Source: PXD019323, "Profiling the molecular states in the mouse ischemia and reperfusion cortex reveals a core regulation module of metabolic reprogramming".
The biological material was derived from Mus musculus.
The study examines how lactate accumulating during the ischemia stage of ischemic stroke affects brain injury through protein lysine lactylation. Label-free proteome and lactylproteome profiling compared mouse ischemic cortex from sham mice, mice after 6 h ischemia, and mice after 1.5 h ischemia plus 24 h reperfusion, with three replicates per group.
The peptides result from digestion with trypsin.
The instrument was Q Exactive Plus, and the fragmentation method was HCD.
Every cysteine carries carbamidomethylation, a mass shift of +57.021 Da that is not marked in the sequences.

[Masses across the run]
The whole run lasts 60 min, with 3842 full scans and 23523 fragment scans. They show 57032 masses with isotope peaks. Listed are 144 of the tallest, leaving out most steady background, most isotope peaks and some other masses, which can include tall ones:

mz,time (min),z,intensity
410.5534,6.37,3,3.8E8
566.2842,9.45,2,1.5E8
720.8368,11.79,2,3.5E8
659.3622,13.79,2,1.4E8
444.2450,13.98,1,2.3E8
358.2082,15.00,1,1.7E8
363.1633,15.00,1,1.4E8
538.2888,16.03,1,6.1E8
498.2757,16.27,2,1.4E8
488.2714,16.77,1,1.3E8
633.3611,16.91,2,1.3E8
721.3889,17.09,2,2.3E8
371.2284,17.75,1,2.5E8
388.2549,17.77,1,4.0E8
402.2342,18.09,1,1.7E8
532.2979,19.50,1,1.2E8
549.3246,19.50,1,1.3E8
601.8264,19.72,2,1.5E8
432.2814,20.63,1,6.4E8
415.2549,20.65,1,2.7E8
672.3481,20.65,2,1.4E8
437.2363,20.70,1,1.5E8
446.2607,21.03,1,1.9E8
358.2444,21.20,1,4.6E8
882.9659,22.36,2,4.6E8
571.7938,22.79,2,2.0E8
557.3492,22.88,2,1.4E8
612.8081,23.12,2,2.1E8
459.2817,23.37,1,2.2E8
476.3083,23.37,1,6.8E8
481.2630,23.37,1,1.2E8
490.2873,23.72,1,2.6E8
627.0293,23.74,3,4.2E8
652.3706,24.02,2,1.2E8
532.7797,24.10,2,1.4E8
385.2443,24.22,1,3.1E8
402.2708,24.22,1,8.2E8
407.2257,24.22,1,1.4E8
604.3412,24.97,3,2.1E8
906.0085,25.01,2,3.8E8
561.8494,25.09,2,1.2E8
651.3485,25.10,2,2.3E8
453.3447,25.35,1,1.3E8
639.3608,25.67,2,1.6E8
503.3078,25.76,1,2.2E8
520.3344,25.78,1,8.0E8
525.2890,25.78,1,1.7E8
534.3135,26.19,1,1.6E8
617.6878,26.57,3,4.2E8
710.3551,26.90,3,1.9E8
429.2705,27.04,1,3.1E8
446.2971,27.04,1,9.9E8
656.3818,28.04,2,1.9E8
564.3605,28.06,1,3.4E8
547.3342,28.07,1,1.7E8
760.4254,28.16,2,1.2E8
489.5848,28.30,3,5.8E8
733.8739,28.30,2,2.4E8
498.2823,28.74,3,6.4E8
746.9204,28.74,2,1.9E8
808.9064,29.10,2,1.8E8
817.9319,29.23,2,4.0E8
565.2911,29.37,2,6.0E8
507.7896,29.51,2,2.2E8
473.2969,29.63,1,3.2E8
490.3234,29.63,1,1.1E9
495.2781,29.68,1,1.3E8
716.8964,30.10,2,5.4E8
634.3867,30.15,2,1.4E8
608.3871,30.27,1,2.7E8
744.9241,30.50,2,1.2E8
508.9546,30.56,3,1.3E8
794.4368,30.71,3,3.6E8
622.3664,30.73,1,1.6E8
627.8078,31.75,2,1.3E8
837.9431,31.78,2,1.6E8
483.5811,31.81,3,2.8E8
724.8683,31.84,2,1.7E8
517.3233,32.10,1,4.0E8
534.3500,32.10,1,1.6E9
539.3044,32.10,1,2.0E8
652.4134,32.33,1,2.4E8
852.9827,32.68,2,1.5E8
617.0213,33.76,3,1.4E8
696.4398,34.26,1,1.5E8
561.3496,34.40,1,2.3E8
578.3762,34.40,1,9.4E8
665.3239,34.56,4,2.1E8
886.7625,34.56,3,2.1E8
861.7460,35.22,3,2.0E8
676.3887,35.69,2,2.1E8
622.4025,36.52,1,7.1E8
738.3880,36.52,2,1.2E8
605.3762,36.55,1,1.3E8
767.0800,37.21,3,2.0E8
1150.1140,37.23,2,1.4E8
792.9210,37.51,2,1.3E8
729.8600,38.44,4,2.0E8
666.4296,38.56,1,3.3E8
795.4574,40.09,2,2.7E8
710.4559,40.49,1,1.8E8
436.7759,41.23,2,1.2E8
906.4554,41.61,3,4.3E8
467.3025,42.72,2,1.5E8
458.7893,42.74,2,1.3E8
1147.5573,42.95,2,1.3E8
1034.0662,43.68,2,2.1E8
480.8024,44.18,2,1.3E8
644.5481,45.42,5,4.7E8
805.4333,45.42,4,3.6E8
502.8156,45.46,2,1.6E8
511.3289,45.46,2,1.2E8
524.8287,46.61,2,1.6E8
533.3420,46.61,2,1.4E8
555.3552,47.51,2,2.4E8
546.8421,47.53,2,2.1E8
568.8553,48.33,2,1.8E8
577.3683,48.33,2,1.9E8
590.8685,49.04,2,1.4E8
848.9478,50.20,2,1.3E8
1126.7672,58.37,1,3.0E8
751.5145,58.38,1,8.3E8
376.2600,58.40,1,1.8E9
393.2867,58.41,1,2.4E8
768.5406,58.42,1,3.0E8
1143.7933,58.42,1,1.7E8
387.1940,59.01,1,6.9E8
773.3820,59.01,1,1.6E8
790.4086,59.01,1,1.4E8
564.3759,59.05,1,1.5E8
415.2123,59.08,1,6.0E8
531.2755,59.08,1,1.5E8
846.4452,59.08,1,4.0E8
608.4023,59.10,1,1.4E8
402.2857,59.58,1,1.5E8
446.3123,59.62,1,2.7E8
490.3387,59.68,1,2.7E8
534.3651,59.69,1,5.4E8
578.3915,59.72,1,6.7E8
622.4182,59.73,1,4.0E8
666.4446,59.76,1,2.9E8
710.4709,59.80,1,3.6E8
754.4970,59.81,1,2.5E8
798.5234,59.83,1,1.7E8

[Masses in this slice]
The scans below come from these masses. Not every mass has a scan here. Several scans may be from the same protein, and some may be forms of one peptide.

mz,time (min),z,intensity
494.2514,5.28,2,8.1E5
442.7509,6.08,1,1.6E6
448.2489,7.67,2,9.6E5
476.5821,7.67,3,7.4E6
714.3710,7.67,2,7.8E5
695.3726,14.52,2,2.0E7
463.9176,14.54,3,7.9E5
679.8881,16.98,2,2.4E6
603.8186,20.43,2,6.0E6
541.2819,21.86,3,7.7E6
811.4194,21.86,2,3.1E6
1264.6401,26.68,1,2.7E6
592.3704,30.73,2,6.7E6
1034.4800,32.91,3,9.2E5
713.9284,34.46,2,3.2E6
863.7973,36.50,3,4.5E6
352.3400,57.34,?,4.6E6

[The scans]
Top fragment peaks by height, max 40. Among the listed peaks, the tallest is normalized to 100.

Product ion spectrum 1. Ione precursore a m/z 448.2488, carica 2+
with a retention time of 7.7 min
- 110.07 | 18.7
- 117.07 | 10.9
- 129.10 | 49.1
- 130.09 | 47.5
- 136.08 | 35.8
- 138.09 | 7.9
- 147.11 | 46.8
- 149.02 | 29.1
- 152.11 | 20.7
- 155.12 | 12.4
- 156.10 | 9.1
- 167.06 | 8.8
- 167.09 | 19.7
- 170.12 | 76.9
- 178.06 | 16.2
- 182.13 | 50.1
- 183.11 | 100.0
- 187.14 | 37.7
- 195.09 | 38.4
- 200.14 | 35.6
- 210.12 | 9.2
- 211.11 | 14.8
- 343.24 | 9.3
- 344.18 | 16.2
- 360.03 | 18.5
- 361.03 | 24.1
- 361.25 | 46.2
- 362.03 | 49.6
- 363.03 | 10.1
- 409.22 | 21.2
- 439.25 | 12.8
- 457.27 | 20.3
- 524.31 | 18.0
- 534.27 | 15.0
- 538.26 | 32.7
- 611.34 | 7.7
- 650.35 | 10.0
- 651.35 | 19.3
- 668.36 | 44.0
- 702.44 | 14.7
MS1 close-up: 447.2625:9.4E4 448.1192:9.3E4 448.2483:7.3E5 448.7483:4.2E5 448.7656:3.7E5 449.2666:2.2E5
Assignments: {"147.11": "y1+", "361.25": "y2+", "524.31": "y3+", "611.34": "y4+", "668.36": "y5+", "129.10": "y1-H2O+", "130.09": "y1-NH3+", "343.24": "y2-H2O+", "650.35": "y5-H2O+", "210.12": "b2-H2O+", "211.11": "b2-NH3+", "200.14": "a2+", "439.25": "precursor-H2O++", "136.08": "imm(Y)"}
Candidates:
1. QVGSYK[hydroxyisobutyryl]K	probable, 90%
From: Interleukin enhancer-binding factor 2 (Ilf2, Q9CXY6)

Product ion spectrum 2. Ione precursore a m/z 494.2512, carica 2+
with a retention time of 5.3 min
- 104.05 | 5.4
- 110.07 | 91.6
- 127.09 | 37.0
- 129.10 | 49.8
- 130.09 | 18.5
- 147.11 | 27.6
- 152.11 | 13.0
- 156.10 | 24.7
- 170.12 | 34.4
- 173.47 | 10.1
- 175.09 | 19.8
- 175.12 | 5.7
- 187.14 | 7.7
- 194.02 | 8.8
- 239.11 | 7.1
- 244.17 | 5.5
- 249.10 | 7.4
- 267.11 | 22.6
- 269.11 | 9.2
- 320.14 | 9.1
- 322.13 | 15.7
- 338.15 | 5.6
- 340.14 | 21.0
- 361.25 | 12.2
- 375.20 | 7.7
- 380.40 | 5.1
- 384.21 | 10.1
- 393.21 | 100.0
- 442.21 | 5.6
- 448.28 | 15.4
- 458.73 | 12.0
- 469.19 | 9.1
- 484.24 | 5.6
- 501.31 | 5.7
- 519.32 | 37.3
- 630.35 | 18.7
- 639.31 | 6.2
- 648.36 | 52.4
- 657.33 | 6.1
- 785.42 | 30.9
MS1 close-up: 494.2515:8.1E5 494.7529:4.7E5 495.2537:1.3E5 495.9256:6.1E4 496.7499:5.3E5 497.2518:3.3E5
Assignments: {"147.11": "y1+", "361.25": "y2+", "448.28": "y3+", "519.32": "y4+", "648.36": "y5+", "785.42": "y6+", "393.21": "y6++", "458.73": "y7++", "340.14": "b3+", "469.19": "b4+", "129.10": "y1-H2O+", "130.09": "y1-NH3+", "501.31": "y4-H2O+", "630.35": "y5-H2O+", "384.21": "y6-H2O++", "322.13": "b3-H2O+", "175.09": "a2+", "239.11": "int HE-CO", "249.10": "int HE-H2O", "267.11": "int HE", "269.11": "int MH", "320.14": "int HEA-H2O", "338.15": "int HEA", "104.05": "imm(M)", "110.07": "imm(H)"}
Candidates:
1. AMHEASK[hydroxyisobutyryl]K	probable, 90%
From: Myc box-dependent-interacting protein 1 (Bin1, O08539)

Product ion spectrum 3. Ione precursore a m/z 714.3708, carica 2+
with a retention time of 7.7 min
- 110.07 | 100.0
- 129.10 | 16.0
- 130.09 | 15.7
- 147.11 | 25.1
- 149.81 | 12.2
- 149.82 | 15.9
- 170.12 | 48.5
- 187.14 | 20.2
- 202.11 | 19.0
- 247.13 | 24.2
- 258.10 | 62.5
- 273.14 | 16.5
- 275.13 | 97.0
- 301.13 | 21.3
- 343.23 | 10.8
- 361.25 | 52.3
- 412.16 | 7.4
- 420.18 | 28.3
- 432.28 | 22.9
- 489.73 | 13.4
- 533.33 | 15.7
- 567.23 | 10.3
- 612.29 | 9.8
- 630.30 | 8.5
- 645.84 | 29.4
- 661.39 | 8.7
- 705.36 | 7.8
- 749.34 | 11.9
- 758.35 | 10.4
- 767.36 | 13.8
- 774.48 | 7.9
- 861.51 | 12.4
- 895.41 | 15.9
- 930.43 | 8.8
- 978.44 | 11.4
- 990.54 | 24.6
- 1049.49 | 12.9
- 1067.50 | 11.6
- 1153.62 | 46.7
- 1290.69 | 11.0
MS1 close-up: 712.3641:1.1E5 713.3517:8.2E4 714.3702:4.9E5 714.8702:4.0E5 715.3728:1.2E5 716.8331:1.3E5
Assignments: {"147.11": "y1+", "361.25": "y2+", "432.28": "y3+", "533.33": "y4+", "661.39": "y5+", "774.48": "y6+", "861.51": "y7+", "990.54": "y8+", "1153.62": "y9+", "1290.69": "y10+", "645.84": "y10++", "275.13": "b2+", "567.23": "b4+", "767.36": "b6+", "895.41": "b7+", "1067.50": "b9+", "129.10": "y1-H2O+", "130.09": "y1-NH3+", "343.23": "y2-H2O+", "420.18": "b3-H2O+", "749.34": "b6-H2O+", "978.44": "b8-H2O+", "489.73": "b8-H2O++", "1049.49": "b9-H2O+", "247.13": "a2+", "705.36": "precursor-H2O++", "273.14": "int HY-CO", "301.13": "int HY", "110.07": "imm(H)"}
Candidates:
1. HHYESLQTAK[hydroxyisobutyryl]K	probable, 90%
From: Myc box-dependent-interacting protein 1 (Bin1, O08539)

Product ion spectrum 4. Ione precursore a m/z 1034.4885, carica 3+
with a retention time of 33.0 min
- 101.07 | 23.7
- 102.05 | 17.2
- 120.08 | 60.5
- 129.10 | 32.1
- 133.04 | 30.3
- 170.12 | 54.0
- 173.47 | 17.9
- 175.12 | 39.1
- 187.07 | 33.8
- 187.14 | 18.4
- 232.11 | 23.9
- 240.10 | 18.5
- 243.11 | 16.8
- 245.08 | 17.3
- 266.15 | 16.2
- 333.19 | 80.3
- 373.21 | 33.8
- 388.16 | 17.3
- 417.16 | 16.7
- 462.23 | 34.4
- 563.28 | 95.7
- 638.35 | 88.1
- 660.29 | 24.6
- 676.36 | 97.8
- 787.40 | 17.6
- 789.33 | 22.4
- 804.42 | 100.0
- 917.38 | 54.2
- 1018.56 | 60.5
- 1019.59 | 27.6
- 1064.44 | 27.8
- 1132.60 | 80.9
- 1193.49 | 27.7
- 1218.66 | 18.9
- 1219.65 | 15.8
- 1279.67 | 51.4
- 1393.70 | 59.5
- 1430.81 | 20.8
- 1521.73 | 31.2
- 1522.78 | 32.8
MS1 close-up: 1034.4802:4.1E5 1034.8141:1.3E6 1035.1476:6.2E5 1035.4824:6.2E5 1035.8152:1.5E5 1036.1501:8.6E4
Assignments: {"175.12": "y1+", "333.19": "y3+", "462.23": "y4+", "563.28": "y5+", "676.36": "y6+", "804.42": "y7+", "1018.56": "y8+", "1132.60": "y9+", "1279.67": "y10+", "1393.70": "y11+", "187.07": "b2+", "417.16": "b4+", "660.29": "b6+", "789.33": "b7+", "917.38": "b8+", "1193.49": "b10+", "787.40": "y7-NH3+", "243.11": "int QN", "245.08": "int DE", "388.16": "int QCV", "101.07": "imm(Q)", "102.05": "imm(E)", "120.08": "imm(F)", "133.04": "imm(C(cam))"}
Candidates:
1. ADETKDEQFEQCVQNFNK[hydroxyisobutyryl]QLTEGTR	probable, 90%
From: Myc box-dependent-interacting protein 1 (Bin1, O08539)

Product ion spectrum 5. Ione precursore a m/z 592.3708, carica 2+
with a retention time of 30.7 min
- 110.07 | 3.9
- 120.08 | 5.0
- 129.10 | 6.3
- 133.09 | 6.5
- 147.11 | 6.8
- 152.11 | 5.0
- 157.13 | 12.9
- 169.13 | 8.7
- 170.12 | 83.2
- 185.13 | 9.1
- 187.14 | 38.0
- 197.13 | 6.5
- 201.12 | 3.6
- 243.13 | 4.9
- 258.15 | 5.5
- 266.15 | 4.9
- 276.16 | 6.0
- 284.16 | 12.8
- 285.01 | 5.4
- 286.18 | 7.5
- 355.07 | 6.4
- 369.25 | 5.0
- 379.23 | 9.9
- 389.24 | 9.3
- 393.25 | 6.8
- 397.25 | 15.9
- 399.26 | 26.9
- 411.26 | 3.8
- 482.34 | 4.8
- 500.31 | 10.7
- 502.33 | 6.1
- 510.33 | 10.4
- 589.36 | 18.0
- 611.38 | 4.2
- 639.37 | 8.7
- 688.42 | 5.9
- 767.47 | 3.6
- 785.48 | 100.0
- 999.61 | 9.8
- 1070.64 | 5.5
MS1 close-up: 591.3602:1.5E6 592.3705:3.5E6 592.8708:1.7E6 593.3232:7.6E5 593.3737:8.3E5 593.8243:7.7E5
Assignments: {"147.11": "y1+", "276.16": "y2+", "389.24": "y3+", "502.33": "y4+", "589.36": "y5+", "688.42": "y6+", "785.48": "y7+", "393.25": "y7++", "999.61": "y8+", "500.31": "y8++", "1070.64": "y9+", "185.13": "b2+", "399.26": "b3+", "129.10": "y1-H2O+", "258.15": "y2-H2O+", "286.18": "y5-H2O++", "767.47": "y7-H2O+", "157.13": "a2+", "169.13": "int PV-CO", "197.13": "int PV", "201.12": "int SL", "243.13": "int LE", "266.15": "int PVS-H2O", "284.16": "int PVS", "397.25": "int PVSL", "411.26": "int K[hydroxyisobutyryl]PV", "510.33": "int PVSLL", "639.37": "int PVSLLE"}
Candidates:
1. IAK[hydroxyisobutyryl]PVSLLEK	probable, 90%
From: Myc box-dependent-interacting protein 1 (Bin1, O08539)

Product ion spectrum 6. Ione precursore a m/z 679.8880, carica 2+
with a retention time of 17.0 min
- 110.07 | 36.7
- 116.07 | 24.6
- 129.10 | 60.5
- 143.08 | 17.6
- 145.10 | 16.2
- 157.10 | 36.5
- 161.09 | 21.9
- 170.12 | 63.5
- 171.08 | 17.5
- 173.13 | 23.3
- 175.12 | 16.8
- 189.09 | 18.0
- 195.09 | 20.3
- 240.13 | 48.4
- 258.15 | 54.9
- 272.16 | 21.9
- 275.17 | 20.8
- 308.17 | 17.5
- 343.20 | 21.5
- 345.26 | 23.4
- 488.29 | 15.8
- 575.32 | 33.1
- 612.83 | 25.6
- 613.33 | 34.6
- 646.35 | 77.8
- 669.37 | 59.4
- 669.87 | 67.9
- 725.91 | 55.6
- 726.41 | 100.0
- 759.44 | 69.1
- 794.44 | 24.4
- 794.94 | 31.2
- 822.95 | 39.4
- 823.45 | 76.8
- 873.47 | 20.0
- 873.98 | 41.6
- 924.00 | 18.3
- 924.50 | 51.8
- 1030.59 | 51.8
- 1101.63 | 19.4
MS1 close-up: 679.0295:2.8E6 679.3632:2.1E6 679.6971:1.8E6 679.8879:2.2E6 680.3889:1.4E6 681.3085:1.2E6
Assignments: {"275.17": "y2+", "488.29": "y4+", "575.32": "y5+", "646.35": "y6+", "759.44": "y7+", "1030.59": "y9+", "1101.63": "y10+", "157.10": "b2+", "258.15": "b3+", "240.13": "b3-H2O+", "129.10": "a2+", "272.16": "int VTA", "343.20": "int AGK[hydroxyisobutyryl]"}
Candidates:
1. GVTAGK[hydroxyisobutyryl]IASNVQK	probable, 90%
From: Myc box-dependent-interacting protein 1 (Bin1, O08539)

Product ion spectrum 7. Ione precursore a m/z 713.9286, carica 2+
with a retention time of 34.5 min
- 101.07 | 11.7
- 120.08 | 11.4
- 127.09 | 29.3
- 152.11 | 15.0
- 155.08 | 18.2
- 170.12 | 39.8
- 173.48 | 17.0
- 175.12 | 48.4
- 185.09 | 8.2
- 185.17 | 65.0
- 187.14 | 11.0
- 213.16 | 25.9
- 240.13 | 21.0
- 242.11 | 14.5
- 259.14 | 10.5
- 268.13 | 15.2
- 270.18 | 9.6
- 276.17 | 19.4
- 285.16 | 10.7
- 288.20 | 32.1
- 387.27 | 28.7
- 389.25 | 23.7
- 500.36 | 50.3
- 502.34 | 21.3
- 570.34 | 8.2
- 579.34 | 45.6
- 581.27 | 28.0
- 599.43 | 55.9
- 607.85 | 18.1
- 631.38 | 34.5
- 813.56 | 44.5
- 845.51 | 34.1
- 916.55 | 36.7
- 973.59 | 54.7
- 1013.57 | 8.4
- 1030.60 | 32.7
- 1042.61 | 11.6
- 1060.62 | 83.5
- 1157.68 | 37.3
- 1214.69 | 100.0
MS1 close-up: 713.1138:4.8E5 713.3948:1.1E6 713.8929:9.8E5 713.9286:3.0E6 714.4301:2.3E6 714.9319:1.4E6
Assignments: {"175.12": "y1+", "288.20": "y2+", "387.27": "y3+", "500.36": "y4+", "599.43": "y5+", "813.56": "y6+", "973.59": "y7+", "1060.62": "y8+", "1157.68": "y9+", "579.34": "y9++", "1214.69": "y10+", "607.85": "y10++", "213.16": "b2+", "270.18": "b3+", "1042.61": "y8-H2O+", "185.17": "a2+", "127.09": "int GP-CO", "155.08": "int GP", "185.09": "int PS", "242.11": "int GPS"}
Candidates:
1. VLGPSCK[hydroxyisobutyryl]VLVLR	probable, 90%
From: Gamma-adducin (Add3, Q9QYB5)

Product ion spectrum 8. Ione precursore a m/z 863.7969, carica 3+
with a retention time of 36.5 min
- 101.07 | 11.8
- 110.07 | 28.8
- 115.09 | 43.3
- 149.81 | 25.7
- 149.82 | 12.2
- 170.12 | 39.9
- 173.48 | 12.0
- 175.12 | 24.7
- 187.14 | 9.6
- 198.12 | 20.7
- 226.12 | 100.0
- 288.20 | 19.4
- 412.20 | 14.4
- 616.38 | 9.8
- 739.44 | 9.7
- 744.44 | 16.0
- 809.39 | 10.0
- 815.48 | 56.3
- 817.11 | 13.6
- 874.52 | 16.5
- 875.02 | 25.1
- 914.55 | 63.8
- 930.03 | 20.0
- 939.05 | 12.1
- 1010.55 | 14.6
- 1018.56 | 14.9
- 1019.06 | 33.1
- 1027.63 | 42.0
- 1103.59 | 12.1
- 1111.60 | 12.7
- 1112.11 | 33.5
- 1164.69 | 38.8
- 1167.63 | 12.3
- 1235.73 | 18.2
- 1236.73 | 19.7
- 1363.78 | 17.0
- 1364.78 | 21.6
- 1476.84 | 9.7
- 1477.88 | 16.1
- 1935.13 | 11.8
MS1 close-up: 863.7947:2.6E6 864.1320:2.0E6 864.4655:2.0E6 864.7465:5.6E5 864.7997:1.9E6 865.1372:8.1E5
Assignments: {"175.12": "y1+", "288.20": "y2+", "616.38": "y5+", "744.44": "y6+", "815.48": "y7+", "914.55": "y8+", "1027.63": "y9+", "1164.69": "y10+", "1235.73": "y11+", "1363.78": "y12+", "874.52": "y15++", "1018.56": "y17++", "1111.60": "y18++", "930.03": "y16-NH3++", "115.09": "a2+", "198.12": "int PQ-CO", "226.12": "int PQ", "412.20": "int PQW", "101.07": "imm(Q)", "110.07": "imm(H)", "875.02": "y15++ isotope", "1019.06": "y17++ isotope", "1236.73": "y11+ isotope", "1364.78": "y12+ isotope"}
Candidates:
1. AAPQWCQGK[hydroxyisobutyryl]LQAHLVAQTNLLR	probable, 90%
From: Myc box-dependent-interacting protein 1 (Bin1, O08539)

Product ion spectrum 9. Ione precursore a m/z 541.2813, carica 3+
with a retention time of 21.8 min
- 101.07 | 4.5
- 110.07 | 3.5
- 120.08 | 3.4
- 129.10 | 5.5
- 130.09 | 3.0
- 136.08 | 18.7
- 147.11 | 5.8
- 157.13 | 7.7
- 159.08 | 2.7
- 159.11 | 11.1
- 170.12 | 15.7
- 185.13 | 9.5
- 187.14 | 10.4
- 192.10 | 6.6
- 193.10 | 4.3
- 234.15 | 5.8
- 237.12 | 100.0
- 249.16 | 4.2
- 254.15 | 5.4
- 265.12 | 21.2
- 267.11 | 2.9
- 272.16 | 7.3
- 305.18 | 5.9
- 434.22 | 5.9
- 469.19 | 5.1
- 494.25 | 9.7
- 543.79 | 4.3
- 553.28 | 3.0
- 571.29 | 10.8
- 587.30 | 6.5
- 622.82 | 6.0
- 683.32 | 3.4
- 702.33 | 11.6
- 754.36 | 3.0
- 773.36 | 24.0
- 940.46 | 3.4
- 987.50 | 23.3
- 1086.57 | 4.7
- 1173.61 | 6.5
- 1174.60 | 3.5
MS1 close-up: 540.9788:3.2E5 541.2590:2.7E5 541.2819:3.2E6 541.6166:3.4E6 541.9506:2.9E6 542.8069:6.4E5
Assignments: {"147.11": "y1+", "234.15": "y2+", "305.18": "y3+", "434.22": "y4+", "571.29": "y5+", "702.33": "y6+", "773.36": "y7+", "987.50": "y8+", "494.25": "y8++", "1086.57": "y9+", "543.79": "y9++", "587.30": "y10++", "622.82": "y11++", "265.12": "b2+", "129.10": "y1-H2O+", "130.09": "y1-NH3+", "553.28": "y5-H2O+", "237.12": "a2+", "157.13": "int LA-CO", "159.08": "int AS", "185.13": "int LA", "254.15": "int LAS-H2O", "267.11": "int HE", "272.16": "int LAS", "469.19": "int AMHE", "110.07": "imm(H)", "136.08": "imm(Y)"}
Candidates:
1. TYLASVK[hydroxyisobutyryl]AMHEASK	probable, 90%
From: Myc box-dependent-interacting protein 1 (Bin1, O08539)

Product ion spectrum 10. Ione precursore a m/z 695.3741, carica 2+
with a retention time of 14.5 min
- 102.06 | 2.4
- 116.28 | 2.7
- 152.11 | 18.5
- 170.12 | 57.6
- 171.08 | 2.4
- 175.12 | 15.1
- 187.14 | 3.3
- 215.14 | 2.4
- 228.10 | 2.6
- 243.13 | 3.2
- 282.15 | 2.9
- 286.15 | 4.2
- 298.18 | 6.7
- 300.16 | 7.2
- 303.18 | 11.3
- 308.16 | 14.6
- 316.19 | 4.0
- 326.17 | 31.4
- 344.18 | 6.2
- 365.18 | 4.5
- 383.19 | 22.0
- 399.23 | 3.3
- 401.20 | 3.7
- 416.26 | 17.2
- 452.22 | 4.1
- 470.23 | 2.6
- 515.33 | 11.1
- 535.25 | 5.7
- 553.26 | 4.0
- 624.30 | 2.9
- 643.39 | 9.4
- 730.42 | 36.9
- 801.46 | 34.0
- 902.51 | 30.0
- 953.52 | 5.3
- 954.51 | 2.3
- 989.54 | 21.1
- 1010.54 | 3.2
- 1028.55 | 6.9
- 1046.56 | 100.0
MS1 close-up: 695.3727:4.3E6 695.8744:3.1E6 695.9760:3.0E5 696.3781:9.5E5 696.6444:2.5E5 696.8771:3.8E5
Assignments: {"175.12": "y1+", "303.18": "y2+", "416.26": "y3+", "515.33": "y4+", "643.39": "y5+", "730.42": "y6+", "801.46": "y7+", "902.51": "y8+", "989.54": "y9+", "1046.56": "y10+", "344.18": "b2+", "401.20": "b3+", "286.15": "y2-NH3+", "399.23": "y3-NH3+", "1028.55": "y10-H2O+", "326.17": "b2-H2O+", "383.19": "b3-H2O+", "470.23": "b4-H2O+", "102.06": "a1+", "316.19": "a2+"}
Candidates:
1. EK[hydroxyisobutyryl]GSTASQVLQR	probable, 90%
From: Solute carrier family 25 member 3 (Slc25a3, Q8VEM8)

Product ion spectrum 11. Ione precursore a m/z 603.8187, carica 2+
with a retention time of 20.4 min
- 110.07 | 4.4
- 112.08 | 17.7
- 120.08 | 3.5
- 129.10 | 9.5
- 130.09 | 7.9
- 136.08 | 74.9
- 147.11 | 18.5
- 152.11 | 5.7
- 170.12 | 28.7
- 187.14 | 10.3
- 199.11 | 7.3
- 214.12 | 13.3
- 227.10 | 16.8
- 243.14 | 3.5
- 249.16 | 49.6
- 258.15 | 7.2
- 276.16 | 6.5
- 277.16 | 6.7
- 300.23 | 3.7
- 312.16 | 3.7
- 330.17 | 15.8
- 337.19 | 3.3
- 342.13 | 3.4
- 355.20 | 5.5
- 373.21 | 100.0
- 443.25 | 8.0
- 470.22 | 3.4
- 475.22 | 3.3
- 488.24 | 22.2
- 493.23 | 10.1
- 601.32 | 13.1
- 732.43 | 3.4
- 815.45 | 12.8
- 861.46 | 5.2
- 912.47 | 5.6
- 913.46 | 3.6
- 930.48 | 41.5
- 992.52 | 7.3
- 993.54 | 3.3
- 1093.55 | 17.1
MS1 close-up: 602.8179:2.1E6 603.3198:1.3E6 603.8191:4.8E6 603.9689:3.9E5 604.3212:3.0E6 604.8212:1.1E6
Assignments: {"147.11": "y1+", "276.16": "y2+", "373.21": "y3+", "488.24": "y4+", "601.32": "y5+", "815.45": "y6+", "930.48": "y7+", "1093.55": "y8+", "277.16": "b2+", "129.10": "y1-H2O+", "130.09": "y1-NH3+", "258.15": "y2-H2O+", "355.20": "y3-H2O+", "470.22": "y4-H2O+", "912.47": "y7-H2O+", "249.16": "a2+", "199.11": "int PE-CO", "227.10": "int PE", "330.17": "int DK[hydroxyisobutyryl]", "342.13": "int DPE", "443.25": "int DK[hydroxyisobutyryl]I", "493.23": "int YDK[hydroxyisobutyryl]", "136.08": "imm(Y)"}
Candidates:
1. LYDK[hydroxyisobutyryl]IDPEK	probable, 90%
From: Acyl carrier protein, mitochondrial (Ndufab1, Q9CR21)

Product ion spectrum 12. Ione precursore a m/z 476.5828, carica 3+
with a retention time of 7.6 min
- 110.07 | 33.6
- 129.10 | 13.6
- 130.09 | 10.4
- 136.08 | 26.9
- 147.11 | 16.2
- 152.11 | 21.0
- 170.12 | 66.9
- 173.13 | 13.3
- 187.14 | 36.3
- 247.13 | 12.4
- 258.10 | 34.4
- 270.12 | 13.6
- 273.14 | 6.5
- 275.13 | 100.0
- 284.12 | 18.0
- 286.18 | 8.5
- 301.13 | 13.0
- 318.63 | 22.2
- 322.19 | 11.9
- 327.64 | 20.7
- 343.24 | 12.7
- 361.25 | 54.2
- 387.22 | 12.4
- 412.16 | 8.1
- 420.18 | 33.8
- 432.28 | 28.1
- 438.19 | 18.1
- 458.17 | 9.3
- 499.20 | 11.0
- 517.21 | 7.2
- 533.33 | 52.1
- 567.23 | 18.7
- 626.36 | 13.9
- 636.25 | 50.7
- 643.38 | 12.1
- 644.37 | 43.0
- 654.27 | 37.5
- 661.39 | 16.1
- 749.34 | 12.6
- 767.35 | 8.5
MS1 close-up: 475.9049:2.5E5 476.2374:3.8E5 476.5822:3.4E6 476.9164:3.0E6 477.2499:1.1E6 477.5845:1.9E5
Same neutral mass as scan 3, at another charge and at about the same time. The peaks in common include scan 3's b2+, b4+, b6+, y1+, y2+, y3+, y4+ and y5+.
Assignments: {"147.11": "y1+", "361.25": "y2+", "432.28": "y3+", "533.33": "y4+", "661.39": "y5+", "275.13": "b2+", "438.19": "b3+", "567.23": "b4+", "284.12": "b4++", "654.27": "b5+", "327.64": "b5++", "767.35": "b6+", "129.10": "y1-H2O+", "130.09": "y1-NH3+", "343.24": "y2-H2O+", "643.38": "y5-H2O+", "644.37": "y5-NH3+", "322.19": "y5-H2O++", "420.18": "b3-H2O+", "636.25": "b5-H2O+", "318.63": "b5-H2O++", "749.34": "b6-H2O+", "247.13": "a2+", "286.18": "int AK[hydroxyisobutyryl]", "387.22": "int TAK[hydroxyisobutyryl]", "517.21": "int HYES", "110.07": "imm(H)", "136.08": "imm(Y)"}
Candidates:
1. HHYESLQTAK[hydroxyisobutyryl]K	probable, 90%
From: Myc box-dependent-interacting protein 1 (Bin1, O08539)

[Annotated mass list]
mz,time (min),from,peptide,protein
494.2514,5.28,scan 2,AMHEASK[hydroxyisobutyryl]K,Bin1
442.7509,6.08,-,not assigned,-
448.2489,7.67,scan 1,QVGSYK[hydroxyisobutyryl]K,Ilf2
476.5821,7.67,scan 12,HHYESLQTAK[hydroxyisobutyryl]K,Bin1
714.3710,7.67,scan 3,HHYESLQTAK[hydroxyisobutyryl]K,Bin1
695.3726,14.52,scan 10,EK[hydroxyisobutyryl]GSTASQVLQR,Slc25a3
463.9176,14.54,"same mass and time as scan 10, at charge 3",EK[hydroxyisobutyryl]GSTASQVLQR,Slc25a3
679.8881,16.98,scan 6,GVTAGK[hydroxyisobutyryl]IASNVQK,Bin1
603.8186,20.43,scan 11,LYDK[hydroxyisobutyryl]IDPEK,Ndufab1
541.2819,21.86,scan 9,TYLASVK[hydroxyisobutyryl]AMHEASK,Bin1
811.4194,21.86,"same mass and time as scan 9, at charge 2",TYLASVK[hydroxyisobutyryl]AMHEASK,Bin1
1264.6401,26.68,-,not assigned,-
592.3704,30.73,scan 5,IAK[hydroxyisobutyryl]PVSLLEK,Bin1
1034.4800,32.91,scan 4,ADETKDEQFEQCVQNFNK[hydroxyisobutyryl]QLTEGTR,Bin1
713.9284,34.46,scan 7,VLGPSCK[hydroxyisobutyryl]VLVLR,Add3
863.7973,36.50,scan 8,AAPQWCQGK[hydroxyisobutyryl]LQAHLVAQTNLLR,Bin1
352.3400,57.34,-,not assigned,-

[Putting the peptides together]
- Scans 2, 3, 4, 5, 6, 8, 9 and 12: 7 peptides of Myc box-dependent-interacting protein 1 (Bin1, O08539). These scans cover residues 8-20, 36-60, 67-81, 155-165 and 171-202 of its 588 residues.